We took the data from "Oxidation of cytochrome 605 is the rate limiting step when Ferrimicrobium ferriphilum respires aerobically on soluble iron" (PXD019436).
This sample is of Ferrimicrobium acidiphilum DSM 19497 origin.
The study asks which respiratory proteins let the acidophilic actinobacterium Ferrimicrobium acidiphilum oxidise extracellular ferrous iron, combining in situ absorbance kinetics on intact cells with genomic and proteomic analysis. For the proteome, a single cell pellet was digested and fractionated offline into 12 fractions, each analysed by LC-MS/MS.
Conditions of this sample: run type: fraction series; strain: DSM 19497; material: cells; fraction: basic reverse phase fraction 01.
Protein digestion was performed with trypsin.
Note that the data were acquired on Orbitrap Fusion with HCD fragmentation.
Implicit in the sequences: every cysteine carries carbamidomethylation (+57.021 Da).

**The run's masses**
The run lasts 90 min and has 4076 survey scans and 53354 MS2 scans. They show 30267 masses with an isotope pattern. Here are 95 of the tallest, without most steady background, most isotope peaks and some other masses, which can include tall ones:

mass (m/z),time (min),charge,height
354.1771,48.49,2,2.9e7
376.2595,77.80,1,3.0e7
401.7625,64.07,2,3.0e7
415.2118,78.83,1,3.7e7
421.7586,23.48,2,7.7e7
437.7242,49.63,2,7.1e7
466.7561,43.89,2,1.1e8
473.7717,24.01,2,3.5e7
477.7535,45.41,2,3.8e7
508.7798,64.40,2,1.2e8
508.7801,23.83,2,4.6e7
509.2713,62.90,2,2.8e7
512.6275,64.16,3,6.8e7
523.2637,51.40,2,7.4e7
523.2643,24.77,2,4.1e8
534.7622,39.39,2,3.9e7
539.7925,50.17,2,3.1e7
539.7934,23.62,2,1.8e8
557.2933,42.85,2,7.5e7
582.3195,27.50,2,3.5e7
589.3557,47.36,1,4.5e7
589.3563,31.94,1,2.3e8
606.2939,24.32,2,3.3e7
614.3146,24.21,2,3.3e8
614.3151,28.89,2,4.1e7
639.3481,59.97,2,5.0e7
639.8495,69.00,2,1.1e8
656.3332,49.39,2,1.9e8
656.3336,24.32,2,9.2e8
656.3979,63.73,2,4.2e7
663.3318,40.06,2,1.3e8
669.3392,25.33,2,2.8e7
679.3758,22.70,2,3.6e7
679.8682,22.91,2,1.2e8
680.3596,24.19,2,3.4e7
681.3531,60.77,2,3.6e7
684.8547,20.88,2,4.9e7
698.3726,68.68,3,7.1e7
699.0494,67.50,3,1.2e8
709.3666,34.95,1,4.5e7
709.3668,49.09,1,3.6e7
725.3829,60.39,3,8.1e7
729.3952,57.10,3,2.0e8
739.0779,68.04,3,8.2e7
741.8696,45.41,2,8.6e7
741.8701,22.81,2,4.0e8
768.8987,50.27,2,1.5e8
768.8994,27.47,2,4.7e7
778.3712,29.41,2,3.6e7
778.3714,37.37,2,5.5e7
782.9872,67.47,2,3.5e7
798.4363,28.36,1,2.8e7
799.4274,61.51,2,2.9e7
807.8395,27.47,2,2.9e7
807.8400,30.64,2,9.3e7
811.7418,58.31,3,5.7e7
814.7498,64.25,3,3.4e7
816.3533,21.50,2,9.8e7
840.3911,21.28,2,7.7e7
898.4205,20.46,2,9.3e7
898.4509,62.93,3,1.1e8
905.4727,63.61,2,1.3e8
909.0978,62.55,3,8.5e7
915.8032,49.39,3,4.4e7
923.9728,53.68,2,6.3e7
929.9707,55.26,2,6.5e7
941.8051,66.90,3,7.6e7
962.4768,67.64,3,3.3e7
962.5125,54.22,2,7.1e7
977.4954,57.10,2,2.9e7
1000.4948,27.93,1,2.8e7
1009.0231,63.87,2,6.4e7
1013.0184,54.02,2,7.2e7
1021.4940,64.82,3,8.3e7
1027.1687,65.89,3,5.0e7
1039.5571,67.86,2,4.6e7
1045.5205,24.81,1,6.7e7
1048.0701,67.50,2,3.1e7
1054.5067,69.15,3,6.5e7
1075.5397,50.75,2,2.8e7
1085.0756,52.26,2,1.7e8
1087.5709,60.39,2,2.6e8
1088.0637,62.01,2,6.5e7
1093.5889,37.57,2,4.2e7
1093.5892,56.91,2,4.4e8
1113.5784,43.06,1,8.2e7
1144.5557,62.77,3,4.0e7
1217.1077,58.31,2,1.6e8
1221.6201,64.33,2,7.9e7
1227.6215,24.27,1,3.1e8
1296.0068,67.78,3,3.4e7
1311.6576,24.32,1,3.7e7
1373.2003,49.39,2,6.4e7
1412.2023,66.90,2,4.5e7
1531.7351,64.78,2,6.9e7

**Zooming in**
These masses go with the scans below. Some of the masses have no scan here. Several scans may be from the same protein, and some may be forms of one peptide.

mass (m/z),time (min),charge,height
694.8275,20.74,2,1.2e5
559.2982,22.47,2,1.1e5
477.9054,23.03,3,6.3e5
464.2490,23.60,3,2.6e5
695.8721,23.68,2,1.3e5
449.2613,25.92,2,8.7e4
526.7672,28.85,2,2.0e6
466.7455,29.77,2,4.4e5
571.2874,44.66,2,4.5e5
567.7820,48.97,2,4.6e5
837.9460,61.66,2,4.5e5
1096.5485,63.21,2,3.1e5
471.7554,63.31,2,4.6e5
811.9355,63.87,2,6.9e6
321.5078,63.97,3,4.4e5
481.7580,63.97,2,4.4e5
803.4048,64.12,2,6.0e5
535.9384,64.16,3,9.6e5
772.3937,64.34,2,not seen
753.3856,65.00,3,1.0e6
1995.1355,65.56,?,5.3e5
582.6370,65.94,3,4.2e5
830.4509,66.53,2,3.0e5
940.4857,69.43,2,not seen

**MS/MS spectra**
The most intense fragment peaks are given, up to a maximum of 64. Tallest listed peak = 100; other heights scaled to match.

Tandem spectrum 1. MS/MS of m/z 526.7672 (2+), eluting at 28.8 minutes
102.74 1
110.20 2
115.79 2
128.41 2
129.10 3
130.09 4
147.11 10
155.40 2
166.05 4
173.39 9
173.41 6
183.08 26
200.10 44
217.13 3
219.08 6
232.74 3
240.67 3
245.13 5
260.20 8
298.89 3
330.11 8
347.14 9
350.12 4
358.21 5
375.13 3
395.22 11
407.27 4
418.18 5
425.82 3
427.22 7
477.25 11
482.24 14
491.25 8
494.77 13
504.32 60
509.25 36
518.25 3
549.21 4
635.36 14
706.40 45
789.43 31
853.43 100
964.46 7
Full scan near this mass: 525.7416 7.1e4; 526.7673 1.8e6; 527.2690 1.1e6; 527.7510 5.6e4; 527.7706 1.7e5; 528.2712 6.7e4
Ions assigned:
m/z 147.11: y1+ +K
m/z 260.20: y2+ +L
m/z 407.27: y3+ +F
m/z 504.32: y4+ +P
m/z 635.36: y5+ +M
m/z 706.40: y6+ +A
m/z 853.43: y7+ +M(ox)
m/z 427.22: y7++
m/z 491.25: y8++ +Q
m/z 200.10: b2+ +AQ
m/z 347.14: b3+ +M(ox)
m/z 418.18: b4+ +A
m/z 549.21: b5+ +M
m/z 129.10: y1-H2O+
m/z 130.09: y1-NH3+
m/z 789.43: y7-CH4SO+
m/z 395.22: y7-CH4SO++
m/z 964.46: y8-NH3+
m/z 183.08: b2-NH3+
m/z 330.11: b3-NH3+
m/z 494.77: parent-CH4SO++
m/z 518.25: parent-NH3++
m/z 217.13: int PF-CO
m/z 219.08: int M(ox)A
m/z 245.13: int PF
m/z 350.12: int M(ox)AM
m/z 358.21: int PFL
Sequence: AQM(ox)AMPFLK, high
From: Uncharacterized protein (FEAC_18960, A0A0D8FVY4)

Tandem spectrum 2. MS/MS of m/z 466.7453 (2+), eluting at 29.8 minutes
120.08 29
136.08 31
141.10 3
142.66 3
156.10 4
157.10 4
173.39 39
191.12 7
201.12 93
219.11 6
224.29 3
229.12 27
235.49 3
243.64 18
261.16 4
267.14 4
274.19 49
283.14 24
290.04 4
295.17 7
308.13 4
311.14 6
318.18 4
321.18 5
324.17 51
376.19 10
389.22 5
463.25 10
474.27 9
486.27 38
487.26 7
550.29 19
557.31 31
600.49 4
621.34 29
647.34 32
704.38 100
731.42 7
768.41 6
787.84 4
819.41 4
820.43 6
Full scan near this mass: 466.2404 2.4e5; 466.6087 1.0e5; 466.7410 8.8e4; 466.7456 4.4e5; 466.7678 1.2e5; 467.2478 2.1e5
Ions assigned:
m/z 274.19: y2+ +VR
m/z 389.22: y3+ +D
m/z 486.27: y4+ +P
m/z 243.64: y4++
m/z 557.31: y5+ +A
m/z 704.38: y6+ +F
m/z 229.12: b2+ +DI
m/z 376.19: b3+ +F
m/z 201.12: a2+
m/z 191.12: int FA-CO
m/z 219.11: int FA
m/z 261.16: int IF
m/z 120.08: Imm-F
Sequence: DIFAPDVR, high
From: Inner membrane metabolite transport protein YdjE (ydjE, A0A0D8FVL2)

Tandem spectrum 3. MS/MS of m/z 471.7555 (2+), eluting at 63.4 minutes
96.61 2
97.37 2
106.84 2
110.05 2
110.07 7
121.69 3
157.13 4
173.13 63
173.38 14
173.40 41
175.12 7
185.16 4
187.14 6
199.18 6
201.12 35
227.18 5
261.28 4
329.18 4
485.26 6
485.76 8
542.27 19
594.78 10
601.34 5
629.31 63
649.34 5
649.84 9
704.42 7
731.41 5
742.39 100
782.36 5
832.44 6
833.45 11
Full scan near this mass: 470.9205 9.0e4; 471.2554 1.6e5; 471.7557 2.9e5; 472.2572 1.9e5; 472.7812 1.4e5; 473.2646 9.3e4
Ions assigned:
m/z 175.12: y1+ +R
m/z 485.26: y3+ +YF
m/z 542.27: y4+ +G
m/z 629.31: y5+ +S
m/z 742.39: y6+ +L
m/z 201.12: b2+ +SI
m/z 173.13: a2+
m/z 199.18: int IL-CO
m/z 227.18: int IL
Sequence: SILSGYFR, high
From: Histidinol-phosphatase (FEAC_18500, A0A0D8FTC4)

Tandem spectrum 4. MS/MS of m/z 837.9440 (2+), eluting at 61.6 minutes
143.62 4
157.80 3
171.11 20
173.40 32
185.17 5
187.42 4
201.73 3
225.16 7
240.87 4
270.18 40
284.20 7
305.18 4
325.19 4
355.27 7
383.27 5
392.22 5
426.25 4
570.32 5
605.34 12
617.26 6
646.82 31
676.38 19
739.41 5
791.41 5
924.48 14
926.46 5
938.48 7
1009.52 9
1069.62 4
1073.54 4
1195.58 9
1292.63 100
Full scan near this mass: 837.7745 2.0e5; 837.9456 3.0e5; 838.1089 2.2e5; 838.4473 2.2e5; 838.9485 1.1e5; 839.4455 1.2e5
Ions assigned:
m/z 605.34: y5+
m/z 676.38: y6+ +A
m/z 791.41: y7+ +D
m/z 938.48: y8+ +F
m/z 1009.52: y9+ +A
m/z 1195.58: y11+ +GE
m/z 1292.63: y12+ +P
m/z 646.82: y12++
m/z 171.11: b2+ +VA
m/z 270.18: b3+ +V
m/z 383.27: b4+ +I
m/z 355.27: a4+
m/z 284.20: int AVI
m/z 617.26: int PGEAFD
Sequence: VAVIPGEAFDAPGYLR, high
From: Aminotransferase (FEAC_05990, A0A0D8FWK7)

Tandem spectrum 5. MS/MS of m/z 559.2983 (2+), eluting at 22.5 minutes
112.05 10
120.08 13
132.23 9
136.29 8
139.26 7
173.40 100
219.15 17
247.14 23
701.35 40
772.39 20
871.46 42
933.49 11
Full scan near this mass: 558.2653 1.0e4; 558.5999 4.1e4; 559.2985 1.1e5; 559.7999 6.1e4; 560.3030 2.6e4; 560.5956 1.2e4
Ions assigned:
m/z 701.35: y6+
m/z 772.39: y7+ +A
m/z 871.46: y8+ +V
m/z 247.14: b2+ +FV
m/z 219.15: a2+
m/z 120.08: Imm-F
Sequence: FVVAPAQ(deam)EQK, low or FVVAPAQEQ(deam)K, low
The fragments leave the site open.
From: Uncharacterized protein (FEAC_18960, A0A0D8FVY4)

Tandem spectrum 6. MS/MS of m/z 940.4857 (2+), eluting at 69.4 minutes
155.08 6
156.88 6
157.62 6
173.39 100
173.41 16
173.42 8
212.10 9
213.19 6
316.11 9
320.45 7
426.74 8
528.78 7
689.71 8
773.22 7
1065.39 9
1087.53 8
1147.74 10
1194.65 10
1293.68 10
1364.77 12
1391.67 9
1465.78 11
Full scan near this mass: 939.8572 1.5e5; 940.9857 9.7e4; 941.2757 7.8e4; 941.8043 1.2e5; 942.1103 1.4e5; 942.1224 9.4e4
Ions assigned:
m/z 1194.65: y10+
m/z 1364.77: y12+ +AV
m/z 1465.78: y13+ +T
m/z 316.11: b3+ +DEA
Sequence: DEAVTAVETLLTYLGER, medium
From: GTP cyclohydrolase 1 (folE, A0A0D8FV45), if the peptide is right

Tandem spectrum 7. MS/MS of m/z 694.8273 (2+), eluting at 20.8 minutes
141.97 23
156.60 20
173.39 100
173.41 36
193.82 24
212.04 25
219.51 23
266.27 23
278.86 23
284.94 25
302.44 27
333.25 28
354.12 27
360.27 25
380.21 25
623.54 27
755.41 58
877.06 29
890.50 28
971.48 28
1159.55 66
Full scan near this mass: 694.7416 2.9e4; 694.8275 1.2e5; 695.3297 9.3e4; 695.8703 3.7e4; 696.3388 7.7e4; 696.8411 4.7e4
Ions assigned:
m/z 755.41: y7+
m/z 971.48: y9+ +SE
m/z 1159.55: y11+ +GM
Sequence: TQGMSEPEPSAVR, fairly high
From: GTP cyclohydrolase 1 (folE, A0A0D8FV45)

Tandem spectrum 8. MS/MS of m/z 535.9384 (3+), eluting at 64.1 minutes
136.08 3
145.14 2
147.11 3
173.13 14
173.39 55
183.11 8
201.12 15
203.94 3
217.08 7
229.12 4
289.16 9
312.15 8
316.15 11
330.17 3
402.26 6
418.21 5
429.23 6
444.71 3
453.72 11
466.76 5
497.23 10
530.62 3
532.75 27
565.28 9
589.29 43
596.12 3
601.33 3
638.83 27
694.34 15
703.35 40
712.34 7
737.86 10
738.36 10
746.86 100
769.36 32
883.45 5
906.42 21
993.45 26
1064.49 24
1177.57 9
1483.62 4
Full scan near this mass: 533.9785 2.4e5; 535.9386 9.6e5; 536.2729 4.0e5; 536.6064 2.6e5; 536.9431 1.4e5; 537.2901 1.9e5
Ions assigned:
m/z 289.16: y3+ +GGR
m/z 418.21: y4+ +E
m/z 565.28: y5+ +F
m/z 712.34: y6+ +F
m/z 769.36: y7+ +G
m/z 906.42: y8+ +H
m/z 453.72: y8++
m/z 993.45: y9+ +S
m/z 497.23: y9++
m/z 1064.49: y10+ +A
m/z 532.75: y10++
m/z 1177.57: y11+ +L
m/z 589.29: y11++
m/z 638.83: y12++ +V
m/z 703.35: y13++ +E
m/z 746.86: y14++ +S
m/z 201.12: b2+ +IS
m/z 330.17: b3+ +E
m/z 429.23: b4+ +V
m/z 694.34: y6-H2O+
m/z 444.71: y8-H2O++
m/z 737.86: y14-H2O++
m/z 738.36: y14-NH3++
m/z 183.11: b2-H2O+
m/z 312.15: b3-H2O+
m/z 173.13: a2+
m/z 217.08: int SE
m/z 229.12: int EV
m/z 316.15: int SEV
Sequence: ISEVLASHGFFEGGR, high
From: Adenylate kinase (adk, A0A0D8FWU5)

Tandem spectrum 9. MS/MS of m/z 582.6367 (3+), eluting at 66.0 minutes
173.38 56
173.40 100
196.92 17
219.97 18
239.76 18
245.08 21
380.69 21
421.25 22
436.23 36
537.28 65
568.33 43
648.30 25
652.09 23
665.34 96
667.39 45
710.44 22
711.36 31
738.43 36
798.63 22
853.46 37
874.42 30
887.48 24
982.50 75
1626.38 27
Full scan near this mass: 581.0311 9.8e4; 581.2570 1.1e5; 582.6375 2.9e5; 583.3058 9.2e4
Ions assigned:
m/z 436.23: y4+
m/z 537.28: y5+ +T
m/z 665.34: y6+ +Q
m/z 421.25: b4+
m/z 568.33: b5+ +F
m/z 667.39: b6+ +V
m/z 738.43: b7+ +A
m/z 853.46: b8+ +D
m/z 982.50: b9+ +E
m/z 648.30: y6-NH3+
m/z 711.36: y13-NH3++
m/z 710.44: a7+
m/z 245.08: int DE
Sequence: HGILFVADEVQTGFGR, high
From: (S)-3-amino-2-methylpropionate transaminase (davT1, A0A0D8FYL7)

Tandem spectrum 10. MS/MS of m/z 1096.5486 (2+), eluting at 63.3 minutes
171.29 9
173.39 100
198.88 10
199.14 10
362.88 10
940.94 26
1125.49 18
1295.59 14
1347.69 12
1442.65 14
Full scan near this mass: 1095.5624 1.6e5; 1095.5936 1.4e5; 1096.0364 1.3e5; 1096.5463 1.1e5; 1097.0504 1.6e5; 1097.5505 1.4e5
Ions assigned:
m/z 1125.49: y11+
m/z 1295.59: y13+ +GL
m/z 940.94: y18++
m/z 199.14: b2+ +VV
Sequence: VVLPLDIM(ox)GLATGDSFGEGER, low
From: Phosphoglycerate kinase (pgk, A0A0D8FUS2), if the peptide is right

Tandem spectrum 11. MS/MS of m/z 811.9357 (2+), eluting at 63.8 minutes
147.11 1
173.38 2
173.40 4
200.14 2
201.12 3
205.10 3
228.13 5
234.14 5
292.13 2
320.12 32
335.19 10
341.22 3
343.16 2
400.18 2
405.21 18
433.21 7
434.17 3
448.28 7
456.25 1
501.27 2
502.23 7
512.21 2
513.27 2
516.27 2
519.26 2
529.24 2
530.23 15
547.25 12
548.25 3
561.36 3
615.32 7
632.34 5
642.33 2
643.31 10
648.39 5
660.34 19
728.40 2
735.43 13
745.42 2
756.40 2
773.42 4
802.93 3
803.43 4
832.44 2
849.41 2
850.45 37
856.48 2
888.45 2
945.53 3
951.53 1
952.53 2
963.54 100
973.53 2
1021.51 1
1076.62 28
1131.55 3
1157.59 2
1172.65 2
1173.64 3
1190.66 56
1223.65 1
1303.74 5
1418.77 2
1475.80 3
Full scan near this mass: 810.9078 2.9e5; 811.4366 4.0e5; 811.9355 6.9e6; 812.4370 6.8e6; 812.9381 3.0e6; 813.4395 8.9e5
Ions assigned:
m/z 147.11: y1+ +K
m/z 234.14: y2+ +S
m/z 335.19: y3+ +T
m/z 448.28: y4+ +L
m/z 561.36: y5+ +L
m/z 648.39: y6+ +S
m/z 735.43: y7+ +S
m/z 850.45: y8+ +D
m/z 963.54: y9+ +L
m/z 1076.62: y10+ +I
m/z 1190.66: y11+ +N
m/z 1303.74: y12+ +I
m/z 1418.77: y13+ +D
m/z 1475.80: y14+ +G
m/z 205.10: b2+ +FG
m/z 320.12: b3+ +D
m/z 433.21: b4+ +I
m/z 547.25: b5+ +N
m/z 660.34: b6+ +I
m/z 773.42: b7+ +L
m/z 888.45: b8+ +D
m/z 832.44: y8-H2O+
m/z 945.53: y9-H2O+
m/z 1172.65: y11-H2O+
m/z 1173.64: y11-NH3+
m/z 529.24: b5-H2O+
m/z 530.23: b5-NH3+
m/z 642.33: b6-H2O+
m/z 643.31: b6-NH3+
m/z 756.40: b7-NH3+
m/z 1157.59: b11-H2O+
m/z 292.13: a3+
m/z 405.21: a4+
m/z 519.26: a5+
m/z 632.34: a6+
m/z 745.42: a7+
m/z 802.93: parent-H2O++
m/z 803.43: parent-NH3++
m/z 200.14: int IN-CO
m/z 201.12: int SL
m/z 228.13: int IN
m/z 341.22: int INI
m/z 343.16: int DIN
m/z 400.18: int GDIN
m/z 456.25: int DINI
Sequence: FGDINILDSSLLTSK, high
From: Uncharacterized protein (FEAC_18960, A0A0D8FVY4)

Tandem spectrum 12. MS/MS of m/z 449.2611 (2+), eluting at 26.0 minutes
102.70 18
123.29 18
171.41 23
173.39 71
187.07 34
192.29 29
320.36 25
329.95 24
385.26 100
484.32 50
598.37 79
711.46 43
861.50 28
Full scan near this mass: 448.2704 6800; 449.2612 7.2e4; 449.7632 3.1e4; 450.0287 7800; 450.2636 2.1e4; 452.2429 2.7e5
Ions assigned:
m/z 385.26: y3+ +PLR
m/z 484.32: y4+ +V
m/z 598.37: y5+ +N
m/z 711.46: y6+ +L
m/z 187.07: b2+ +AD
Sequence: ADLNVPLR, high
From: Phosphoglycerate kinase (pgk, A0A0D8FUS2)

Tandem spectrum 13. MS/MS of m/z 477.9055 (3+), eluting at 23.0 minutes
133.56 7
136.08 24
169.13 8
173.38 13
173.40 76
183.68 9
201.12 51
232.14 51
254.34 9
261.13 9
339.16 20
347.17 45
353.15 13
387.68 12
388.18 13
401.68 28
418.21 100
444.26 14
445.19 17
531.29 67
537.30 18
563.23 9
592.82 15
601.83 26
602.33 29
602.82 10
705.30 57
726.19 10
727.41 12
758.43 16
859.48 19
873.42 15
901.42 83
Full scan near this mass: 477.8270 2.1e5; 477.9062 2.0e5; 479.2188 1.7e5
Ions assigned:
m/z 232.14: y2+ +GR
m/z 347.17: y3+ +N(deam)
m/z 418.21: y4+ +A
m/z 531.29: y5+ +I
m/z 727.41: y7+ +PV
m/z 445.19: b4+
m/z 705.30: b6+ +PY
m/z 353.15: b6++
m/z 401.68: b7++ +P
m/z 901.42: b8+ +V
m/z 873.42: a8+
m/z 261.13: int PY
m/z 136.08: Imm-Y
Sequence: YGSHPYPVIAN(deam)GR, high
From: Uncharacterized protein (FEAC_18960, A0A0D8FVY4)

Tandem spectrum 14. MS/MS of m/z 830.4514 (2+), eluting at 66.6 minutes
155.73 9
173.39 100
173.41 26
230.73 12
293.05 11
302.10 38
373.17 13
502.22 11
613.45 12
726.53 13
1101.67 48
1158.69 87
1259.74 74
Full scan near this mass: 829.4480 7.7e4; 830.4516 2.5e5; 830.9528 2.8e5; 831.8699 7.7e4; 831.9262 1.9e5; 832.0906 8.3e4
Ions assigned:
m/z 613.45: y5+
m/z 726.53: y6+ +I
m/z 1101.67: y9+ +PYD
m/z 1158.69: y10+ +G
m/z 1259.74: y11+ +T
m/z 302.10: b3+ +ADD
m/z 502.22: b5+ +VT
m/z 373.17: int DVTG
Sequence: ADDVTGPYDIIVLLR, fairly high
From: AsnC family protein (FEAC_15840, A0A0D8FTP6)

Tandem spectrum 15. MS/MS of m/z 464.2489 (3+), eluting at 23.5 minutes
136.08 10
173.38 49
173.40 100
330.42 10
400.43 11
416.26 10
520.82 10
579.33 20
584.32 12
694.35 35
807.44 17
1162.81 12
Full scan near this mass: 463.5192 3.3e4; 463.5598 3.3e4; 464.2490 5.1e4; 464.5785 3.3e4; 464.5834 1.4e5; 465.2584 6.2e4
Ions assigned:
m/z 416.26: y3+ +QLR
m/z 579.33: y4+ +Y
m/z 694.35: y5+ +D
m/z 807.44: y6+ +I
m/z 136.08: Imm-Y
Sequence: TKQPEIDYQLR, fairly high
From: Uncharacterized protein (FEAC_18960, A0A0D8FVY4)

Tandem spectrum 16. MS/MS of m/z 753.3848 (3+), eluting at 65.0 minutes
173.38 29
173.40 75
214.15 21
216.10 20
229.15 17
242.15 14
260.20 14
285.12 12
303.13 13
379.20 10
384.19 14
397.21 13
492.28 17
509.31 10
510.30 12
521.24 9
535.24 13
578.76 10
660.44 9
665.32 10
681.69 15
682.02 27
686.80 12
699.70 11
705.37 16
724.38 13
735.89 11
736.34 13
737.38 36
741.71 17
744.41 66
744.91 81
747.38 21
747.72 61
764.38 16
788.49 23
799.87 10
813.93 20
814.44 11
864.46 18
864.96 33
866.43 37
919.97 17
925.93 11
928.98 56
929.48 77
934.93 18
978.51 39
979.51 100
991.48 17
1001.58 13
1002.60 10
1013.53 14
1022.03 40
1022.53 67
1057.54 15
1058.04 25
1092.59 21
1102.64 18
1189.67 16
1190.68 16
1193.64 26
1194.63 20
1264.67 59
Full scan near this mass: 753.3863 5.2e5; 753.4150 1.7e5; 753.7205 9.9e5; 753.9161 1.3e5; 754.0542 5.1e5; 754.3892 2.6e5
Ions assigned:
m/z 260.20: y2+ +IK
m/z 660.44: y6+
m/z 788.49: y7+ +Q
m/z 1001.58: y10+ +GGV
m/z 1102.64: y11+ +T
m/z 1189.67: y12+ +S
m/z 813.93: y15++ +HYH
m/z 864.46: y16++ +T
m/z 928.98: y17++ +E
m/z 978.51: y18++ +V
m/z 1022.03: y19++ +S
m/z 681.69: y19+++
m/z 1057.54: y20++ +A
m/z 705.37: y20+++
m/z 724.38: y21+++ +G
m/z 216.10: b3+ +SGA
m/z 303.13: b4+ +S
m/z 535.24: b10++
m/z 578.76: b11++ +S
m/z 799.87: b16++
m/z 919.97: y17-H2O++
m/z 1013.53: y19-NH3++
m/z 285.12: b4-H2O+
m/z 384.19: b5-H2O+
m/z 934.93: b19-NH3++
m/z 991.48: b20-NH3++
m/z 747.38: parent-H2O+++
m/z 747.72: parent-NH3+++
m/z 682.02: y19+++ M+1
m/z 864.96: y16++ M+1
m/z 929.48: y17++ M+1
m/z 1022.53: y19++ M+1
m/z 1058.04: y20++ M+1
Sequence: SGASVETHYHSTGGVQLSSIIK, high
From: Uncharacterized protein (FEAC_18960, A0A0D8FVY4)

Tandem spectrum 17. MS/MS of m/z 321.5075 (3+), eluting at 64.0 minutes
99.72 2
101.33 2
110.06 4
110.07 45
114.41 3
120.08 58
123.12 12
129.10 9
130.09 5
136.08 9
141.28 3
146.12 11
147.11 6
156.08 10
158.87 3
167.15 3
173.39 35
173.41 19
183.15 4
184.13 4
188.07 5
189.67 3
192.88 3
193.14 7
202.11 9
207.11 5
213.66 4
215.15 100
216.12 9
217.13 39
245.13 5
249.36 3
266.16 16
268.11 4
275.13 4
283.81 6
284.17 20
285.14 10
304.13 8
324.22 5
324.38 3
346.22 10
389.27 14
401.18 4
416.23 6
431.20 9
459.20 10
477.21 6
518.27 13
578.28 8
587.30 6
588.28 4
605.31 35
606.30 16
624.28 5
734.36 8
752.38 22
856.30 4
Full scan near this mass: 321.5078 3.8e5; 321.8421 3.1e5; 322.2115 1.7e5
Ions assigned:
m/z 147.11: y1+ +K
m/z 284.17: y2+ +H
m/z 216.12: y3++ +F
m/z 518.27: y4+ +S
m/z 605.31: y5+ +S
m/z 752.38: y6+ +F
m/z 283.81: y7+++ +P
m/z 129.10: y1-H2O+
m/z 130.09: y1-NH3+
m/z 266.16: y2-H2O+
m/z 587.30: y5-H2O+
m/z 588.28: y5-NH3+
m/z 734.36: y6-H2O+
m/z 183.15: a2+
m/z 459.20: int SSFH
m/z 110.07: Imm-H
m/z 120.08: Imm-F
Sequence: LPFSSFHK, high
From: Inner membrane metabolite transport protein YdjE (ydjE, A0A0D8FVL2)

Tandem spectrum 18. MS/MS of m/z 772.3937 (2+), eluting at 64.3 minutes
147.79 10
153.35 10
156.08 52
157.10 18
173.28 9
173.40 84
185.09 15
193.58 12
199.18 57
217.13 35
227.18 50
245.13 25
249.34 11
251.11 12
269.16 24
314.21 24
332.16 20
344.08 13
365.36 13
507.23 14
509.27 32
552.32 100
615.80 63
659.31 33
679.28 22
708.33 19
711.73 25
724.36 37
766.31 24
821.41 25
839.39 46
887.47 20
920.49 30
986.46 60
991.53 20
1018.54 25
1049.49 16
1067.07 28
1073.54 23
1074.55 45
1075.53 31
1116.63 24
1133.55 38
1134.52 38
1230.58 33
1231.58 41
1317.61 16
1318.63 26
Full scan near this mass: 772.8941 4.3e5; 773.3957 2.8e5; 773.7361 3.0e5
Ions assigned:
m/z 156.08: y1+ +H
m/z 269.16: y2+ +I
m/z 552.32: y5+ +PSV
m/z 724.36: y7+ +GD
m/z 839.39: y8+ +D
m/z 986.46: y9+ +F
m/z 1230.58: y11+ +PF
m/z 615.80: y11++
m/z 1317.61: y12+ +S
m/z 659.31: y12++
m/z 227.18: b2+ +LL
m/z 314.21: b3+ +S
m/z 199.18: a2+
m/z 157.10: int SP-CO
m/z 185.09: int SP
m/z 217.13: int PF-CO
m/z 245.13: int PF
m/z 332.16: int SPF
m/z 507.23: int PFFD
m/z 679.28: int PFFDGD
m/z 1231.58: y11+ M+1
Sequence: LLSPFFDGDPSVIH, high
From: Antibiotic biosynthesis monooxygenase (FEAC_25900, A0A0D8FQZ0)

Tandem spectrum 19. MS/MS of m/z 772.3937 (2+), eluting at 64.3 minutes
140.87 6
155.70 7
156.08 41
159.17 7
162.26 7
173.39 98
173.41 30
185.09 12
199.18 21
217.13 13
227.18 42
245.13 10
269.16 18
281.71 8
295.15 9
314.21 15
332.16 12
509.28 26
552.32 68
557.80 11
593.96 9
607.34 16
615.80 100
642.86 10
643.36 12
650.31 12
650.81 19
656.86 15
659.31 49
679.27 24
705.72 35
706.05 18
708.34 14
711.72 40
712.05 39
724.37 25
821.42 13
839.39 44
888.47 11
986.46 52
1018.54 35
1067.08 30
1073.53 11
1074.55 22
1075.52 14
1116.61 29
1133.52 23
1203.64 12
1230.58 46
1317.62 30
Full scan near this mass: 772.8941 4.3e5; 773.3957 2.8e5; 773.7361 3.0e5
The same precursor as scan 18 and at about the same time. Shared peaks include scan 18's y5+, y7+, y8+, y9+, y11+, y11++, y12+ and y12++.
Ions assigned:
m/z 156.08: y1+ +H
m/z 269.16: y2+ +I
m/z 552.32: y5+ +PSV
m/z 724.37: y7+ +GD
m/z 839.39: y8+ +D
m/z 986.46: y9+ +F
m/z 1133.52: y10+ +F
m/z 1230.58: y11+ +P
m/z 615.80: y11++
m/z 1317.62: y12+ +S
m/z 659.31: y12++
m/z 227.18: b2+ +LL
m/z 314.21: b3+ +S
m/z 650.31: y12-H2O++
m/z 199.18: a2+
m/z 185.09: int SP
m/z 217.13: int PF-CO
m/z 245.13: int PF
m/z 295.15: int FF
m/z 332.16: int SPF
m/z 679.27: int PFFDGD
Sequence: LLSPFFDGDPSVIH, high
From: Antibiotic biosynthesis monooxygenase (FEAC_25900, A0A0D8FQZ0)

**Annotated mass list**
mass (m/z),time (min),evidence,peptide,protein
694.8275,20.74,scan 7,TQGMSEPEPSAVR,folE
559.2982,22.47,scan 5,FVVAPAQ(deam)EQK (site uncertain),Uncharacterized protein (A0A0D8FVY4)
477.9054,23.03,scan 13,YGSHPYPVIAN(deam)GR,Uncharacterized protein (A0A0D8FVY4)
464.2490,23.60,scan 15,TKQPEIDYQLR,Uncharacterized protein (A0A0D8FVY4)
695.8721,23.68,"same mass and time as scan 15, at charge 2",TKQPEIDYQLR,Uncharacterized protein (A0A0D8FVY4)
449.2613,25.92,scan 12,ADLNVPLR,pgk
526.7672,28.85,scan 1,AQM(ox)AMPFLK,Uncharacterized protein (A0A0D8FVY4)
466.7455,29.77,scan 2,DIFAPDVR,ydjE
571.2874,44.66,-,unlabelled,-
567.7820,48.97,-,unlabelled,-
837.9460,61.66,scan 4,VAVIPGEAFDAPGYLR,Aminotransferase (A0A0D8FWK7)
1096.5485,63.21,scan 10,VVLPLDIM(ox)GLATGDSFGEGER (uncertain),"pgk, if the peptide is right"
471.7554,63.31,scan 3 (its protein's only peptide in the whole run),SILSGYFR,Histidinol-phosphatase (A0A0D8FTC4) (rests on one peptide)
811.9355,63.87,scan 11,FGDINILDSSLLTSK,Uncharacterized protein (A0A0D8FVY4)
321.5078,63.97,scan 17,LPFSSFHK,ydjE
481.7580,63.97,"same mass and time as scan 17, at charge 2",LPFSSFHK,ydjE
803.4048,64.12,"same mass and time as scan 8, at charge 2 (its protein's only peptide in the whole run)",ISEVLASHGFFEGGR,adk (rests on one peptide)
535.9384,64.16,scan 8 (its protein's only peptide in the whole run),ISEVLASHGFFEGGR,adk (rests on one peptide)
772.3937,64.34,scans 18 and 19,LLSPFFDGDPSVIH,Antibiotic biosynthesis monooxygenase (A0A0D8FQZ0)
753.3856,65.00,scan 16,SGASVETHYHSTGGVQLSSIIK,Uncharacterized protein (A0A0D8FVY4)
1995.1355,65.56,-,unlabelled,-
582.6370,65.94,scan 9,HGILFVADEVQTGFGR,davT1
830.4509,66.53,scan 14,ADDVTGPYDIIVLLR,AsnC family protein (A0A0D8FTP6)
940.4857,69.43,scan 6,DEAVTAVETLLTYLGER (uncertain),"folE, if the peptide is right"

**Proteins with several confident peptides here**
- Scans 1, 5, 11, 13, 15 and 16: 6 peptides of Uncharacterized protein (FEAC_18960, A0A0D8FVY4). These scans cover residues 309-318, 487-519, 527-541 and 554-575 of its 954 residues.
- Scans 2 and 17: 2 peptides of Inner membrane metabolite transport protein YdjE (ydjE, A0A0D8FVL2). These scans cover residues 21-28 and 262-269 of its 458 residues.